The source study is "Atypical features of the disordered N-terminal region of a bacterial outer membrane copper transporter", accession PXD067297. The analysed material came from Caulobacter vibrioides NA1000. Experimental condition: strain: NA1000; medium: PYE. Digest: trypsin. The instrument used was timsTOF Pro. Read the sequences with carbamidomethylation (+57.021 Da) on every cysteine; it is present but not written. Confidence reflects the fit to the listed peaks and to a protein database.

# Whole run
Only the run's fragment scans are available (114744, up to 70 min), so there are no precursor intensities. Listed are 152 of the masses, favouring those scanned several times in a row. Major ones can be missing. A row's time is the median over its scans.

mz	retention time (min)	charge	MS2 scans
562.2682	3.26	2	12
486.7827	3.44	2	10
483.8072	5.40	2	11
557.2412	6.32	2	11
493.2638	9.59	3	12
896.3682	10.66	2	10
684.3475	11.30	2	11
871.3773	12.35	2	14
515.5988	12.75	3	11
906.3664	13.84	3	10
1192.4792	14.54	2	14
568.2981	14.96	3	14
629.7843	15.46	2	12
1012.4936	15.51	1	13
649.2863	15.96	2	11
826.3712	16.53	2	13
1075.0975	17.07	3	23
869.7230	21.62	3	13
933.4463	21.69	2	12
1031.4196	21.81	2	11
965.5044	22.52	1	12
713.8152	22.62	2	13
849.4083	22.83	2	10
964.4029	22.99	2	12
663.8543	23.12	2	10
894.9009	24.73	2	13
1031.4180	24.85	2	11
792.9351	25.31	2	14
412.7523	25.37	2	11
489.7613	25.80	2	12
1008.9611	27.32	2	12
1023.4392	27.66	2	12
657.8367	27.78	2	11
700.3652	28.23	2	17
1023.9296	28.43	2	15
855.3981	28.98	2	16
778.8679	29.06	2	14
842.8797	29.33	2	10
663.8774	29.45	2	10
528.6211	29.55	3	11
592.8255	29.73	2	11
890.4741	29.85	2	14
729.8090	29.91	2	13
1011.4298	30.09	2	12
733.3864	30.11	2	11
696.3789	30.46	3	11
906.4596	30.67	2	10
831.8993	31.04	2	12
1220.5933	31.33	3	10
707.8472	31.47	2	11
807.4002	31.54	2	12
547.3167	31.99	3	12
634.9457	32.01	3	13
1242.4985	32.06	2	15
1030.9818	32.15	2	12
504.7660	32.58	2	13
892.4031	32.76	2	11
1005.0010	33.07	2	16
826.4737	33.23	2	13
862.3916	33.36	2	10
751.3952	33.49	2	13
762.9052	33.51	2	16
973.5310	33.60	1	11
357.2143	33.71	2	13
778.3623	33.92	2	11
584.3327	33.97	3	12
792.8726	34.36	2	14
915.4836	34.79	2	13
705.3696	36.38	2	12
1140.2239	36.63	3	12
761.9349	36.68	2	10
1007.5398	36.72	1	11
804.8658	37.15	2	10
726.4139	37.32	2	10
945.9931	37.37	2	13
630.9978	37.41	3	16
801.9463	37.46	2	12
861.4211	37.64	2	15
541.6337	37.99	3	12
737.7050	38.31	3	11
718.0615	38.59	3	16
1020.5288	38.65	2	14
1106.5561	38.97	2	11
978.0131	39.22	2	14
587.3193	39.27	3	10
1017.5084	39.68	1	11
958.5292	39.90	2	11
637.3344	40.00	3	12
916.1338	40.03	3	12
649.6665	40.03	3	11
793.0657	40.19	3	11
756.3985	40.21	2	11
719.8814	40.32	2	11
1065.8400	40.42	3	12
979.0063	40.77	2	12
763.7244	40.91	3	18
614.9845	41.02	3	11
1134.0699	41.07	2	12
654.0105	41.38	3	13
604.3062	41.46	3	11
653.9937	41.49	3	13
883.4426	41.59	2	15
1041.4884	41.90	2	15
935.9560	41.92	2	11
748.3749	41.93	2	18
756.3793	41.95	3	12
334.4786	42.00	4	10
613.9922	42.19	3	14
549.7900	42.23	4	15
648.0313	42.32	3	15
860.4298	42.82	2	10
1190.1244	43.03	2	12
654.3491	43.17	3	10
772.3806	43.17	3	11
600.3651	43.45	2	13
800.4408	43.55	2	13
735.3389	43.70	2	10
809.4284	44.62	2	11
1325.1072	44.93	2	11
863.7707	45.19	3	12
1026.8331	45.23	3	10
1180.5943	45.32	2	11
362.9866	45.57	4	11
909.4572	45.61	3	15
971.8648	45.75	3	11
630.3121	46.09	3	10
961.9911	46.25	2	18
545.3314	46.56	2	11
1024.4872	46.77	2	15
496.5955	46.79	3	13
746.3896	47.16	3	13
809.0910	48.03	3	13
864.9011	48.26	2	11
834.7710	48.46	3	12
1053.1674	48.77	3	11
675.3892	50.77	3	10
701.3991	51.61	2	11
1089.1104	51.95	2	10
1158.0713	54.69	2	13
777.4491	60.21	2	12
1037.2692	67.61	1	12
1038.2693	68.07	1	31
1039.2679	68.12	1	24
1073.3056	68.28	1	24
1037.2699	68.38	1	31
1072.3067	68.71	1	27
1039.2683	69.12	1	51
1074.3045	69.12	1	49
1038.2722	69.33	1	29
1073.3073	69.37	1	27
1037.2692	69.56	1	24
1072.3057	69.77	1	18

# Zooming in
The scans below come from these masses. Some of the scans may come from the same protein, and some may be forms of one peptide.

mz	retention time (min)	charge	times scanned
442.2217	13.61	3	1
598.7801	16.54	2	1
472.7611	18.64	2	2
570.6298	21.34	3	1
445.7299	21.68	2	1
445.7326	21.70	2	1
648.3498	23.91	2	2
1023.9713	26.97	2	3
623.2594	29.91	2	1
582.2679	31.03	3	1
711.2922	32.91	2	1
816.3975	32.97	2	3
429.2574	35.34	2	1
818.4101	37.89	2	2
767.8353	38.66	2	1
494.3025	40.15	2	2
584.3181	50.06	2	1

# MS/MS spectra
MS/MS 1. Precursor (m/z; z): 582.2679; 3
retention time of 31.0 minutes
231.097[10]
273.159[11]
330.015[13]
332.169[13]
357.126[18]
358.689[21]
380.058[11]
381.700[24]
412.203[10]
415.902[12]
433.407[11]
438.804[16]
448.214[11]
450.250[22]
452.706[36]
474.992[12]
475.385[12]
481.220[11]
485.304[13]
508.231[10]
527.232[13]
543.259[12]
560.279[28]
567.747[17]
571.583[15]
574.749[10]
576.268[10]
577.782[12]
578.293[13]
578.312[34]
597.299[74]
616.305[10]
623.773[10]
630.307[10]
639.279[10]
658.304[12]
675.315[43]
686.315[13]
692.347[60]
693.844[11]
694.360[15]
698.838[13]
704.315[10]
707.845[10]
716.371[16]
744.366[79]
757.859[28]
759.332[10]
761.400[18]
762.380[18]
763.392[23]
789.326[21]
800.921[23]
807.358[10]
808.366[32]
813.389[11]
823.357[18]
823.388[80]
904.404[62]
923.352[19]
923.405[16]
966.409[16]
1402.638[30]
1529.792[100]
Assignments:
* 231.097 = b(2)
* 381.700 = b(6)^2
* 412.203 = y(6)^2
* 450.250 = y(3)
* 452.706 = b(7)-H2O^2
* 527.232 = b(8)^2
* 576.268 = p-H2O^3
* 578.312 = y(4)
* 597.299 = b(5)-H2O
* 639.279 = b(10)-H2O^2
* 675.315 = y(5)-NH3
* 692.347 = y(5)
* 744.366 = b(6)-H2O
* 757.859 = y(11)^2
* 762.380 = b(6)
* 808.366 = y(12)^2
* 823.388 = y(6)
* 904.404 = b(7)-H2O
* 966.409 = y(7)-NH3
Match: ETIRDFCMNQQFR [65%]; or ETLRDFCMNQQFR [30%]
Protein: Methyltransferase (CCNA_01069, A0A0H3C8J9)

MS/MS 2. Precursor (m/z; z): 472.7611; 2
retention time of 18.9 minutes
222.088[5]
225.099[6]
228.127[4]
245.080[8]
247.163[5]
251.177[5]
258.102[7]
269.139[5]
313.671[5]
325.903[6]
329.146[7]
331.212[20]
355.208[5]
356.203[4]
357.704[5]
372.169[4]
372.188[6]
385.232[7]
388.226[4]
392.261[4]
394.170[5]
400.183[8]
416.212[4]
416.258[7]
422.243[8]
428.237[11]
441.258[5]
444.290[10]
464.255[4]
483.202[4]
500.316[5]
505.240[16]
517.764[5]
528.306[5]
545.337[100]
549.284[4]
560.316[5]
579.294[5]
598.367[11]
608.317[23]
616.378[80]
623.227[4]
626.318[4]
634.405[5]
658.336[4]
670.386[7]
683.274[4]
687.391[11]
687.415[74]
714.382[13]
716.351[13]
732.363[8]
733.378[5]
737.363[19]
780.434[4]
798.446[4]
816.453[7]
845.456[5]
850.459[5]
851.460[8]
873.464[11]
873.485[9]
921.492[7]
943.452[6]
Assignments:
* 329.146 = b(4)
* 331.212 = y(3)
* 372.188 = a(5)
* 400.183 = b(5)
* 428.237 = y(9)-H2O^2
* 444.290 = y(4)
* 464.255 = p-NH3^2
* 528.306 = y(5)-NH3
* 545.337 = y(5)
* 598.367 = y(6)-H2O
* 616.378 = y(6)
* 670.386 = y(7)-NH3
* 687.415 = y(7)
* 798.446 = y(8)-H2O
* 816.453 = y(8)
* 873.485 = y(9)
Match: AGEAATLVGR [99%]
Protein: Cytochrome c biogenesis ATP-binding export protein CcmA (ccmA, Q9A298)

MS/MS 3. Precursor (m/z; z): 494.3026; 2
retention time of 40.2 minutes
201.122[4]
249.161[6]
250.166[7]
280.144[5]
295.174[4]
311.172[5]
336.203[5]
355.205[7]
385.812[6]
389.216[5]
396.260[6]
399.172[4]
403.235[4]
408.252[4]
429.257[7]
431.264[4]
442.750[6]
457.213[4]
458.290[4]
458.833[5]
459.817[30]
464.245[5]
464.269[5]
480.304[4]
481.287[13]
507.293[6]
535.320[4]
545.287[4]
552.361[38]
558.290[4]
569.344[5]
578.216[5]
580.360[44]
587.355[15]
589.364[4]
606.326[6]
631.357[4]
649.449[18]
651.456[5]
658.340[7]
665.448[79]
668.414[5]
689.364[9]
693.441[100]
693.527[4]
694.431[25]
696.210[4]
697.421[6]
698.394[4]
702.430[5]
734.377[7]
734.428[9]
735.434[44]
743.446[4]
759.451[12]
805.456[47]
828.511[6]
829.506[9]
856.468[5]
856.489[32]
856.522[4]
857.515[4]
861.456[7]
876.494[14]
Assignments:
* 311.172 = PGGV internal
* 408.252 = y(3)
* 464.269 = b(5)-NH3
* 481.287 = b(5)
* 552.361 = a(6)
* 580.360 = b(6)
* 665.448 = a(7)
* 693.441 = b(7)
* 828.511 = a(8)
* 856.489 = b(8)
Match: LRPGGVLYI [90%]
Protein: Methyltransferase (CCNA_01069, A0A0H3C8J9)

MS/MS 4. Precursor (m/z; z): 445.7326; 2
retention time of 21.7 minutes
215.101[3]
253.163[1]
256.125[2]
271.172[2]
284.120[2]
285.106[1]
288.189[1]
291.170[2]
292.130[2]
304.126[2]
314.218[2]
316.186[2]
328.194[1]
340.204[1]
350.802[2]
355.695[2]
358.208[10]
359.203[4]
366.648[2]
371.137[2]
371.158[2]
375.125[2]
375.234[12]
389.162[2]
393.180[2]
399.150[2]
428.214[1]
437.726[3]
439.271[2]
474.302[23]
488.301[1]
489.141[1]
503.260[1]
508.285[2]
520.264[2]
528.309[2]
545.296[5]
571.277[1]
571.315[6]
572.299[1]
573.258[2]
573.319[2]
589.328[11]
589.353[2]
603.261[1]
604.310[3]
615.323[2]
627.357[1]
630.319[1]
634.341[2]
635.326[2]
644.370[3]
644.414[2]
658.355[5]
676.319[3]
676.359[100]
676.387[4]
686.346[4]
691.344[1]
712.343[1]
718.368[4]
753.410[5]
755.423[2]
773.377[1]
Assignments:
* 215.101 = b(2)
* 284.120 = b(3)-H2O
* 358.208 = y(3)-NH3
* 375.234 = y(3)
* 389.162 = SDVS internal
* 399.150 = b(4)-H2O
* 474.302 = y(4)
* 571.315 = y(5)-H2O
* 572.299 = y(5)-NH3
* 589.328 = y(5)
* 603.261 = b(6)
* 658.355 = y(6)-H2O
* 676.359 = y(6)
Match: DVSDVSLR [99%]
Protein: Methyltransferase (CCNA_01069, A0A0H3C8J9)

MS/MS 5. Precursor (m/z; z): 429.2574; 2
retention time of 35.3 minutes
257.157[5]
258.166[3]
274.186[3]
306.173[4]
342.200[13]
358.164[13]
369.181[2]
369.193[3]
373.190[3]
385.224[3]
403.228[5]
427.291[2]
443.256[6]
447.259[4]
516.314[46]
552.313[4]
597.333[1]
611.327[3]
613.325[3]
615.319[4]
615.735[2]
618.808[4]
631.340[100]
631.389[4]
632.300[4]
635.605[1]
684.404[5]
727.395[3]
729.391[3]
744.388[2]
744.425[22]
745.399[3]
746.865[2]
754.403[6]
Assignments:
* 257.157 = y(2)-NH3
* 274.186 = y(2)
* 342.200 = b(3)
* 403.228 = y(3)
* 516.314 = y(4)
* 613.325 = y(5)-H2O
* 631.340 = y(5)
* 727.395 = y(6)-NH3
* 744.425 = y(6)
Match: LLDLEVR [99%]
Protein: Cytochrome c biogenesis ATP-binding export protein CcmA (ccmA, Q9A298)

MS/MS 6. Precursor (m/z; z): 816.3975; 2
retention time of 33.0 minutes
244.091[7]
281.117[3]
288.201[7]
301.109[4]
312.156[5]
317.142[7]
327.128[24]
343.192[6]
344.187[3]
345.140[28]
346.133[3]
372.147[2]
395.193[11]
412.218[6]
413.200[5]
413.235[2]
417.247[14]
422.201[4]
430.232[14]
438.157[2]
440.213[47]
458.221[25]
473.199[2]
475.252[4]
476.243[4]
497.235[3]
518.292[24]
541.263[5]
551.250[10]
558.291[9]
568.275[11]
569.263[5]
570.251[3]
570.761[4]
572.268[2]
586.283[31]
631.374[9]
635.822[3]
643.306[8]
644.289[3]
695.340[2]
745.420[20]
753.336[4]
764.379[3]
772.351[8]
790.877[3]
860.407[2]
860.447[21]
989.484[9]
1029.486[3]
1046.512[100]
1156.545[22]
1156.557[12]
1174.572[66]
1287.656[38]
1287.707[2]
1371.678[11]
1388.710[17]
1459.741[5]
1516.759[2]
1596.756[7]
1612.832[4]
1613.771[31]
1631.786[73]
Assignments:
* 244.091 = b(3)
* 288.201 = y(2)
* 327.128 = b(4)-H2O
* 345.140 = b(4)
* 417.247 = y(3)
* 430.232 = a(5)
* 440.213 = b(5)-H2O
* 458.221 = b(5)
* 518.292 = y(4)
* 558.291 = a(6)
* 568.275 = b(6)-H2O
* 569.263 = b(6)-NH3
* 586.283 = b(6)
* 631.374 = y(5)
* 635.822 = y(11)-NH3^2
* 643.306 = b(7)
* 745.420 = y(6)
* 772.351 = b(8)
* 860.447 = y(7)
* 989.484 = y(8)
* 1029.486 = y(9)-NH3
* 1046.512 = y(9)
* 1156.557 = y(10)-H2O
* 1174.572 = y(10)
* 1287.656 = y(11)
* 1371.678 = y(12)-NH3
* 1388.710 = y(12)
* 1459.741 = y(13)
* 1516.759 = y(14)
* 1631.786 = p
Match: DGATLQGEDNLTELR [99%]
Protein: Methyltransferase (CCNA_01069, A0A0H3C8J9)

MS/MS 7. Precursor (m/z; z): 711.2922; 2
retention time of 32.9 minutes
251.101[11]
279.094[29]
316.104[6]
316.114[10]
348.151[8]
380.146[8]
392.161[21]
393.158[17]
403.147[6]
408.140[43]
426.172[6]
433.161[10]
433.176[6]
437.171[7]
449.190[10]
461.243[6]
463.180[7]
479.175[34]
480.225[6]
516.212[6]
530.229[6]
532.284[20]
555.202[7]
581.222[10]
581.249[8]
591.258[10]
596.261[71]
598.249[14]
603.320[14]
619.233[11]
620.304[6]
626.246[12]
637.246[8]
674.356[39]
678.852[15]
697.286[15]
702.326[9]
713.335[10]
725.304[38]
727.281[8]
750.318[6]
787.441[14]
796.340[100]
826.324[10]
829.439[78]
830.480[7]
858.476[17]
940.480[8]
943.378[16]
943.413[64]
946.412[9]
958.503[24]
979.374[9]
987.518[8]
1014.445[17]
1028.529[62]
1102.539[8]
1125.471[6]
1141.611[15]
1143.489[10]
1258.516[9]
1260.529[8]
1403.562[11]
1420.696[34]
Assignments:
* 251.101 = a(2)
* 316.114 = DEA internal
* 380.146 = a(3)
* 408.140 = b(3)
* 449.190 = y(3)
* 463.180 = DEAF internal
* 479.175 = b(4)
* 596.261 = y(4)
* 598.249 = a(5)
* 626.246 = b(5)
* 697.286 = b(6)
* 725.304 = y(5)
* 796.340 = y(6)
* 826.324 = b(7)
* 943.413 = y(7)
* 1014.445 = y(8)
* 1125.471 = y(9)-H2O
* 1143.489 = y(9)
* 1258.516 = y(10)
Match: YDEAFAEFCNR [99%]
Protein: Methyltransferase (CCNA_01069, A0A0H3C8J9)

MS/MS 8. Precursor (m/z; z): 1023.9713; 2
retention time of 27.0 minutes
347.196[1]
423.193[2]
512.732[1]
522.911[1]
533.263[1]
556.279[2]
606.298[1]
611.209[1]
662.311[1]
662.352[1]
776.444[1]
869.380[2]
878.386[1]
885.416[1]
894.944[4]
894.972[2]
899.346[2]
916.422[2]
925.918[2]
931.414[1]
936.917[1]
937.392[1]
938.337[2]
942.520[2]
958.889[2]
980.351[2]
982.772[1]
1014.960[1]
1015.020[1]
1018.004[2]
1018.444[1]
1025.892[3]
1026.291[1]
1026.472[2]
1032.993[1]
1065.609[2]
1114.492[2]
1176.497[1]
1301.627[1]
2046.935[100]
Assignments:
* 533.263 = y(5)
* 556.279 = b(7)
* 662.311 = y(6)
* 931.414 = y(19)-NH3^2
* 1014.960 = p-H2O^2
* 1018.444 = b(11)
* 1114.492 = b(12)-H2O
* 2046.935 = p
Match: PAAGSTAFEDANGPVEADTAR [60%]
Protein: Cytochrome c biogenesis ATP-binding export protein CcmA (ccmA, Q9A298), if the peptide is right

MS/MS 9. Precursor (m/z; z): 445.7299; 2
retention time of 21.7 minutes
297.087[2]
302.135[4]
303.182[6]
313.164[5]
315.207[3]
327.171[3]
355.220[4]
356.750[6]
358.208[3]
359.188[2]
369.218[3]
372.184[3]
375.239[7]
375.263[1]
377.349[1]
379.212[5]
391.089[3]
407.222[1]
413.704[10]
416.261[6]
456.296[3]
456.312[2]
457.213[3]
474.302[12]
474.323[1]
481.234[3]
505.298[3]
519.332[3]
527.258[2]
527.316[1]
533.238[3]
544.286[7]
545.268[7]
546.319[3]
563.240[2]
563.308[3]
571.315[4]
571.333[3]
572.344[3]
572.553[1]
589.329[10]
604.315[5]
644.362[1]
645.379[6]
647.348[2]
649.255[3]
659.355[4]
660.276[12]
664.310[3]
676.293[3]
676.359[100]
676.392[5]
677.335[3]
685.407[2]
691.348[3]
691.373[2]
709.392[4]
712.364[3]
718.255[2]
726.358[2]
The same precursor as scan 4 and at about the same time. The peaks in common include scan 4's y(3), y(4), y(5) and y(6).
Assignments:
* 302.135 = b(3)
* 358.208 = y(3)-NH3
* 375.239 = y(3)
* 379.212 = y(7)-H2O^2
* 456.296 = y(4)-H2O
* 474.302 = y(4)
* 571.315 = y(5)-H2O
* 589.329 = y(5)
* 676.359 = y(6)
Match: DVSDVSLR [95%]
Protein: Methyltransferase (CCNA_01069, A0A0H3C8J9)

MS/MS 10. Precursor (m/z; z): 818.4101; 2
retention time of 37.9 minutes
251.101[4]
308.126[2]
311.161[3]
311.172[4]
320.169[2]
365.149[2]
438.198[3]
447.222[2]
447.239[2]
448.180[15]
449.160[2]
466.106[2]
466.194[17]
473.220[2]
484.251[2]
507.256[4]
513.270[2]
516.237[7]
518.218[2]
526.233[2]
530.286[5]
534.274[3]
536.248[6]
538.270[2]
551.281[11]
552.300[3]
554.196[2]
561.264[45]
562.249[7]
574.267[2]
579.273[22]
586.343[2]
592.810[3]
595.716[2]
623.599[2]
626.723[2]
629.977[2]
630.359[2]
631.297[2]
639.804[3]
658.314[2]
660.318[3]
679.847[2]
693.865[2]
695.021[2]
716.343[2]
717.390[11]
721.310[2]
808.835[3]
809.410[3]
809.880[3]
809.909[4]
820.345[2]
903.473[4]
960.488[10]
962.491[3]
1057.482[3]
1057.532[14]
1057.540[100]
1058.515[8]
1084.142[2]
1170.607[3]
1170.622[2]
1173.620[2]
Assignments:
* 251.101 = b(2)
* 365.149 = b(3)
* 438.198 = a(4)
* 448.180 = b(4)-H2O
* 449.160 = b(4)-NH3
* 466.194 = b(4)
* 551.281 = a(5)
* 561.264 = b(5)-H2O
* 562.249 = b(5)-NH3
* 579.273 = b(5)
* 630.359 = y(6)
* 658.314 = b(6)-H2O
* 717.390 = y(7)
* 809.410 = p-H2O^2
* 809.909 = p-NH3^2
* 903.473 = y(8)
* 960.488 = y(9)
* 1057.540 = y(10)
* 1170.622 = y(11)
Match: SYNTLPGWSSSAPIR [99%]
Protein: Methyltransferase (CCNA_01069, A0A0H3C8J9)

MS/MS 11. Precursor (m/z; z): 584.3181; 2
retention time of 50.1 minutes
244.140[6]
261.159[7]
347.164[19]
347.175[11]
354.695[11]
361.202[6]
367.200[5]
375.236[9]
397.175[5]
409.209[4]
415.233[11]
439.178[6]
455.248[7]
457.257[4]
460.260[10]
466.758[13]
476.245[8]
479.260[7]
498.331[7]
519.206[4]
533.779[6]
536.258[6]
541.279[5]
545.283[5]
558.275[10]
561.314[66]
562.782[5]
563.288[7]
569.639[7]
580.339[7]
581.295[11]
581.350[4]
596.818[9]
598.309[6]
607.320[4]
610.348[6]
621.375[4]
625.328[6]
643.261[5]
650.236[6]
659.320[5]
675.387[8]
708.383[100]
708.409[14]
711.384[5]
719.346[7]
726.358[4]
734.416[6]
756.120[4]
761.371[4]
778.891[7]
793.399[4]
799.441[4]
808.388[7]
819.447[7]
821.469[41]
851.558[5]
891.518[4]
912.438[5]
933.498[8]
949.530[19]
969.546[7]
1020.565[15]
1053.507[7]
Assignments:
* 244.140 = y(2)-H2O
* 261.159 = LF internal
* 347.175 = b(3)
* 354.695 = y(5)^2
* 375.236 = y(3)
* 460.260 = b(4)
* 466.758 = y(7)-NH3^2
* 561.314 = y(4)
* 607.320 = b(5)
* 708.383 = y(5)
* 793.399 = b(6)
* 821.469 = y(6)
* 949.530 = y(7)
* 1020.565 = y(8)
Match: FAQLFWLSR [99%]
Protein: Methyltransferase (CCNA_01069, A0A0H3C8J9)

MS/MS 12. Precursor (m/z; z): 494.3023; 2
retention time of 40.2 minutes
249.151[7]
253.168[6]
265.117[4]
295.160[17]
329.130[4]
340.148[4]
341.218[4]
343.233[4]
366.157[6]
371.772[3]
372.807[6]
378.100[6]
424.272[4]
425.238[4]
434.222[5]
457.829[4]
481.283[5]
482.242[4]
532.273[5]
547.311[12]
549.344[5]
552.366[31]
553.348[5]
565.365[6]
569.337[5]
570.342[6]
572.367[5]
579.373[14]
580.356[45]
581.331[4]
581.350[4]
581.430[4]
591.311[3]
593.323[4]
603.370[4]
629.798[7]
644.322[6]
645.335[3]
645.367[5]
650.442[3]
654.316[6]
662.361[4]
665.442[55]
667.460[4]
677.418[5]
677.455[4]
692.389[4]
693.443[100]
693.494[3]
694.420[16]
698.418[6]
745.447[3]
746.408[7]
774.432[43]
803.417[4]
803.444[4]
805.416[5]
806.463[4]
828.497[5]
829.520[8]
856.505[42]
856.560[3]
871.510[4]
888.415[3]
The same precursor as scan 3 and at about the same time. Shared peaks include that scan's b(5), b(6), b(7) and b(8).
Assignments:
* 253.168 = b(2)-NH3
* 295.160 = y(2)
* 424.272 = b(4)
* 481.283 = b(5)
* 552.366 = a(6)
* 580.356 = b(6)
* 665.442 = a(7)
* 693.443 = b(7)
* 856.505 = b(8)
Match: LRPGGVLYI [95%]
Protein: Methyltransferase (CCNA_01069, A0A0H3C8J9)

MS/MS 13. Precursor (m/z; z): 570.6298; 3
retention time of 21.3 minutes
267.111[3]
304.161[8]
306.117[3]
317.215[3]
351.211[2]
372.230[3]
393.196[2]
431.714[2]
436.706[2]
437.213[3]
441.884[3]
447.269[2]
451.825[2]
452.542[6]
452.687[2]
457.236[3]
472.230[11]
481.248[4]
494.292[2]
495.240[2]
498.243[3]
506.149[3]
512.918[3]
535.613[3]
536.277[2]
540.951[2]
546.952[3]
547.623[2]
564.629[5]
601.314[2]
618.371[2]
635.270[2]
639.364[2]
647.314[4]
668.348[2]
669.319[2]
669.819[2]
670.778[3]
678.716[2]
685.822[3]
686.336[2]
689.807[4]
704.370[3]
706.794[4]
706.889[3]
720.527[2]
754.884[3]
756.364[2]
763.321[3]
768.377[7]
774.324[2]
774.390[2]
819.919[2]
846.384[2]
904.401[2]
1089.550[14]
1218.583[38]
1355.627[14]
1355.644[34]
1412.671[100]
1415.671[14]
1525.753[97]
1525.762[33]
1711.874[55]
Assignments:
* 304.161 = y(2)
* 431.714 = y(7)^2
* 437.213 = IGHE internal
* 481.248 = y(8)^2
* 536.277 = y(9)-H2O^2
* 546.952 = y(14)^3
* 564.629 = p-H2O^3
* 669.319 = y(11)-H2O^2
* 669.819 = y(11)-NH3^2
* 768.377 = b(14)^2
* 819.919 = y(14)^2
* 1089.550 = y(9)
* 1218.583 = y(10)
* 1355.644 = y(11)
* 1412.671 = y(12)
* 1525.753 = y(13)
Match: ALIGHEQVAAMREER [99%]
Protein: Methyltransferase (CCNA_01069, A0A0H3C8J9)

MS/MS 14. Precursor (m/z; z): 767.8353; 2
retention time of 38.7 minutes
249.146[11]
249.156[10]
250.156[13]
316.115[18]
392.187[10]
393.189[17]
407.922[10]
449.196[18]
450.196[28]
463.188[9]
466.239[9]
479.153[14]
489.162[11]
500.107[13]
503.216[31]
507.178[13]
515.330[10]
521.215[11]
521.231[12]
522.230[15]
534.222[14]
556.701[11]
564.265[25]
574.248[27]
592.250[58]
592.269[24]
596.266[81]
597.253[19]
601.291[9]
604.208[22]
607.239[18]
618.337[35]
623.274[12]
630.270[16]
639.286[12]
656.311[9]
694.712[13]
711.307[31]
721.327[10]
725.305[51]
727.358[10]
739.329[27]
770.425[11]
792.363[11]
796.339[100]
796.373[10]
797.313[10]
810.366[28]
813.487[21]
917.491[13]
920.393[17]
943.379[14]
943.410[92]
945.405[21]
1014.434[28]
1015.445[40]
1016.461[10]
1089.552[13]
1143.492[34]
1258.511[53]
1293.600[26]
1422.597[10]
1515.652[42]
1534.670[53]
Compared with scan 7, the neutral mass is about 113.09 Da heavier. The peaks in common include that scan's y(3), y(4), y(5), y(6), y(7), y(8), y(9) and y(10). Moved by the same mass: that scan's b(3) to 521.231 (b(4) here), b(4) to 592.269 (b(5) here), b(5) to 739.329 (b(6) here), b(6) to 810.366 (b(7) here).
Assignments:
* 249.156 = a(2)
* 316.115 = DEA internal
* 392.187 = b(3)
* 449.196 = y(3)
* 503.216 = b(4)-H2O
* 521.231 = b(4)
* 564.265 = a(5)
* 574.248 = b(5)-H2O
* 592.269 = b(5)
* 596.266 = y(4)
* 711.307 = y(11)^2
* 721.327 = b(6)-H2O
* 725.305 = y(5)
* 739.329 = b(6)
* 792.363 = b(7)-H2O
* 796.339 = y(6)
* 810.366 = b(7)
* 943.410 = y(7)
* 1014.434 = y(8)
* 1143.492 = y(9)
* 1258.511 = y(10)
* 1534.670 = p
Match: LYDEAFAEFCNR [99%]
Protein: Methyltransferase (CCNA_01069, A0A0H3C8J9)

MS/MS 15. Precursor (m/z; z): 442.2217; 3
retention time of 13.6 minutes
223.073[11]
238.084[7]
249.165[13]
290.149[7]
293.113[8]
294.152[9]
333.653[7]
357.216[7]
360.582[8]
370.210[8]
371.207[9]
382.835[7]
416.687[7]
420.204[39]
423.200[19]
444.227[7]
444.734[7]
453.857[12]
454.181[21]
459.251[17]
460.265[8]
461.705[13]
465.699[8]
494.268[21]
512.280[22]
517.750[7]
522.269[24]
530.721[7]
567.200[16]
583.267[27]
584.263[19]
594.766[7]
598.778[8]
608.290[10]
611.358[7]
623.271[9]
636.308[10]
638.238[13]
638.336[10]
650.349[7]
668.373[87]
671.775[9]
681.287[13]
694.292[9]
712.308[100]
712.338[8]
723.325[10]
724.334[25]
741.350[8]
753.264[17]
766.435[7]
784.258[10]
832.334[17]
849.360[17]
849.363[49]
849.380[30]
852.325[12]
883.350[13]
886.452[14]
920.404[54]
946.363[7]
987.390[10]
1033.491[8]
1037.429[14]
Assignments:
* 420.204 = y(3)
* 444.227 = b(7)-H2O^2
* 583.267 = y(4)
* 598.778 = y(9)^2
* 694.292 = y(5)-H2O
* 712.308 = y(5)
* 832.334 = y(6)-NH3
* 849.363 = y(6)
* 920.404 = y(7)
* 1033.491 = y(8)
Match: KYLAHEYMNR [99%]
Protein: Methyltransferase (CCNA_01069, A0A0H3C8J9)

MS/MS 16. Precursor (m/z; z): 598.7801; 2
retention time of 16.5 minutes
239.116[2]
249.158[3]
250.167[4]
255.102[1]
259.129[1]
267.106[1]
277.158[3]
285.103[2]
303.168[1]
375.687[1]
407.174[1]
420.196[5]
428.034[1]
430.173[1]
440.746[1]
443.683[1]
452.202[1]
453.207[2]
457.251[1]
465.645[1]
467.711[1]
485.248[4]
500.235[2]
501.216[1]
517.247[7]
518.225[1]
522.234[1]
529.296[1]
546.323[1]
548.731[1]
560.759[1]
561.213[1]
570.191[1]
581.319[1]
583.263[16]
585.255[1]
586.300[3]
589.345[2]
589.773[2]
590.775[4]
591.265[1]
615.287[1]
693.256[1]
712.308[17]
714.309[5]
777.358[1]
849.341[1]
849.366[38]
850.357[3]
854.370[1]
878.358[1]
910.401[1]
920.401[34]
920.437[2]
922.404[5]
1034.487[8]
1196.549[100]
Relative to scan 15, this peptide measures about 128.10 Da lighter. The peaks in common include that scan's y(3), y(4), y(5), y(6) and y(7).
Assignments:
* 249.158 = a(2)
* 267.106 = HE internal
* 277.158 = b(2)
* 420.196 = y(3)
* 430.173 = HEY internal
* 457.251 = a(4)
* 485.248 = b(4)
* 517.247 = y(8)^2
* 561.213 = HEYM internal
* 583.263 = y(4)
* 589.773 = p-H2O^2
* 712.308 = y(5)
* 777.358 = b(6)
* 849.366 = y(6)
* 920.401 = y(7)
* 1196.549 = p
Match: YLAHEYMNR [99%]
Protein: Methyltransferase (CCNA_01069, A0A0H3C8J9)

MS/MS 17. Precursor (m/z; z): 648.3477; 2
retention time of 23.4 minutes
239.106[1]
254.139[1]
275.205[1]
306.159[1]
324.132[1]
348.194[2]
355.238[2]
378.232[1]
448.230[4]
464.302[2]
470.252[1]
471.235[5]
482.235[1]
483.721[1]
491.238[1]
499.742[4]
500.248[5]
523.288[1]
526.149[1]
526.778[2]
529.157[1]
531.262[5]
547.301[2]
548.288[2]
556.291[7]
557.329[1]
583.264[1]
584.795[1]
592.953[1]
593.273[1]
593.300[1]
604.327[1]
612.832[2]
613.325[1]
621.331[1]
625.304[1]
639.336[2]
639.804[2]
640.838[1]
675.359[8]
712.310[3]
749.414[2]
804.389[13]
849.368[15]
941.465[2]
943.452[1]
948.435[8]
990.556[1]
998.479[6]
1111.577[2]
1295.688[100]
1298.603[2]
Relative to scan 13, this peptide measures about 414.19 Da lighter. Shifted by that mass: that scan's y(9) to 675.359 (y(6) here), y(10) to 804.389 (y(7) here), y(11) to 941.465 (y(8) here), y(12) to 998.479 (y(9) here), y(13) to 1111.577 (y(10) here).
Assignments:
* 306.159 = y(2)
* 324.132 = GHE internal
* 355.238 = b(4)
* 448.230 = y(4)
* 471.235 = y(8)^2
* 491.238 = y(9)-NH3^2
* 499.742 = y(9)^2
* 547.301 = y(5)
* 556.291 = y(10)^2
* 604.327 = y(11)-NH3^2
* 612.832 = y(11)^2
* 621.331 = b(6)
* 639.336 = p-H2O^2
* 675.359 = y(6)
* 804.389 = y(7)
* 941.465 = y(8)
* 990.556 = b(10)
* 998.479 = y(9)
* 1111.577 = y(10)
* 1295.688 = p
Match: ALIGHEQVAAMR [99%]
Protein: Methyltransferase (CCNA_01069, A0A0H3C8J9)
Looks chimeric with: AYLVHEYMNR, charge 2, m/z 648.31; its peaks: b(3) 348.194, y(4) 583.264, y(5) 712.310, y(6) 849.368, y(7) 948.435

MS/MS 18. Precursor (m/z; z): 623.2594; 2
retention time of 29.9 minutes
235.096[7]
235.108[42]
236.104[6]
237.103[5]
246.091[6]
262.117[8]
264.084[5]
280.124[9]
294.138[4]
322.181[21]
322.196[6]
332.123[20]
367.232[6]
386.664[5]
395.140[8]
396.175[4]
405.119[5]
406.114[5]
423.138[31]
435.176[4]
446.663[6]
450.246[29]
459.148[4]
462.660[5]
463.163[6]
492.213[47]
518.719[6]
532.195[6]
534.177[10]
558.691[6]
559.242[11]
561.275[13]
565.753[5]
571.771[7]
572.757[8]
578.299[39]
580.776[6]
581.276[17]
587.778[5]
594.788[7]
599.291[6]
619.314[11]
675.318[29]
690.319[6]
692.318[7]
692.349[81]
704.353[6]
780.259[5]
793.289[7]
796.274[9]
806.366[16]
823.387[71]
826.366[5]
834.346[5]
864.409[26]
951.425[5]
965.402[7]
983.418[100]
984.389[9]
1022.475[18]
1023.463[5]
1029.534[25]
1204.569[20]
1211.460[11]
Assignments:
* 235.108 = a(2)
* 246.091 = MN internal
* 395.140 = a(3)
* 405.119 = b(3)-H2O
* 423.138 = b(3)
* 450.246 = y(3)
* 492.213 = y(7)^2
* 534.177 = CMNQ internal
* 561.275 = y(4)-NH3
* 565.753 = y(8)^2
* 578.299 = y(4)
* 675.318 = y(5)-NH3
* 692.349 = y(5)
* 796.274 = b(6)
* 806.366 = y(6)-NH3
* 823.387 = y(6)
* 983.418 = y(7)
Match: DFCMNQQFR [99%]
Protein: Methyltransferase (CCNA_01069, A0A0H3C8J9)

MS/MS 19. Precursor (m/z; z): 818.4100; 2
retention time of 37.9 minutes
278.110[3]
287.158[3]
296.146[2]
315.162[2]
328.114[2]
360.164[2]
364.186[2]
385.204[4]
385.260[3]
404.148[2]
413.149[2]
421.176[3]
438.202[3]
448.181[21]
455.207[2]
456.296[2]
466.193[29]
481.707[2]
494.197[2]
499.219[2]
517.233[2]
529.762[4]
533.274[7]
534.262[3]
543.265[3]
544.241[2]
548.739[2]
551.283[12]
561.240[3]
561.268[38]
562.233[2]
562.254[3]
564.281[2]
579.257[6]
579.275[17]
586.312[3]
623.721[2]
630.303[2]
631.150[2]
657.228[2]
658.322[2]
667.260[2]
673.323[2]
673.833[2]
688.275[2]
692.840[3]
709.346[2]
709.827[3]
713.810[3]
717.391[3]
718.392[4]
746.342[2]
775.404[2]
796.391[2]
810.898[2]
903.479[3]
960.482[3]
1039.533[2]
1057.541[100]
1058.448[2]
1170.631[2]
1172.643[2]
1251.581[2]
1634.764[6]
Same precursor as scan 10 and at about the same time. Recurring here: scan 10's b(4), b(5), y(7), y(8), y(9), y(10) and y(11).
Assignments:
* 385.260 = y(3)
* 438.202 = a(4)
* 448.181 = b(4)-H2O
* 456.296 = y(4)
* 466.193 = b(4)
* 551.283 = a(5)
* 561.268 = b(5)-H2O
* 562.254 = b(5)-NH3
* 579.275 = b(5)
* 658.322 = b(6)-H2O
* 717.391 = y(7)
* 903.479 = y(8)
* 960.482 = y(9)
* 1039.533 = y(10)-H2O
* 1057.541 = y(10)
* 1170.631 = y(11)
* 1251.581 = b(12)
Match: SYNTLPGWSSSAPIR [99%]
Protein: Methyltransferase (CCNA_01069, A0A0H3C8J9)

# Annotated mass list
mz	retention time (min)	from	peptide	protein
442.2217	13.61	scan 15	KYLAHEYMNR	Methyltransferase (A0A0H3C8J9)
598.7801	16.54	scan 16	YLAHEYMNR	Methyltransferase (A0A0H3C8J9)
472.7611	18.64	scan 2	AGEAATLVGR	ccmA
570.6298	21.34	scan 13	ALIGHEQVAAMREER	Methyltransferase (A0A0H3C8J9)
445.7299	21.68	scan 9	DVSDVSLR	Methyltransferase (A0A0H3C8J9)
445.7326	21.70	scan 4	DVSDVSLR	Methyltransferase (A0A0H3C8J9)
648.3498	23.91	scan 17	ALIGHEQVAAMR	Methyltransferase (A0A0H3C8J9)
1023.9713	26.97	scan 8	PAAGSTAFEDANGPVEADTAR (uncertain)	ccmA, if the peptide is right
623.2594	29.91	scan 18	DFCMNQQFR	Methyltransferase (A0A0H3C8J9)
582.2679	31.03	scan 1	ETIRDFCMNQQFR (I or L uncertain)	Methyltransferase (A0A0H3C8J9)
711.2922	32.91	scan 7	YDEAFAEFCNR	Methyltransferase (A0A0H3C8J9)
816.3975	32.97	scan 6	DGATLQGEDNLTELR	Methyltransferase (A0A0H3C8J9)
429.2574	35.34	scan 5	LLDLEVR	ccmA
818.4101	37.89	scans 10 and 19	SYNTLPGWSSSAPIR	Methyltransferase (A0A0H3C8J9)
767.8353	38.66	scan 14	LYDEAFAEFCNR	Methyltransferase (A0A0H3C8J9)
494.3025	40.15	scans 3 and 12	LRPGGVLYI	Methyltransferase (A0A0H3C8J9)
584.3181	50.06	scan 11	FAQLFWLSR	Methyltransferase (A0A0H3C8J9)

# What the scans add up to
- Scans 1, 3, 4, 6, 7, 9, 10, 11, 12, 13, 14, 15, 16, 17, 18 and 19: 13 peptides of Methyltransferase (CCNA_01069, A0A0H3C8J9). These scans cover residues 94-105, 139-162, 220-229, 275-295, 305-319, 442-450 and 478-492 of its 511 residues.
- Scans 2 and 5: 2 peptides of Cytochrome c biogenesis ATP-binding export protein CcmA (ccmA, Q9A298). These scans cover residues 29-38 and 125-131 of its 204 residues. Scan 8 may belong here too.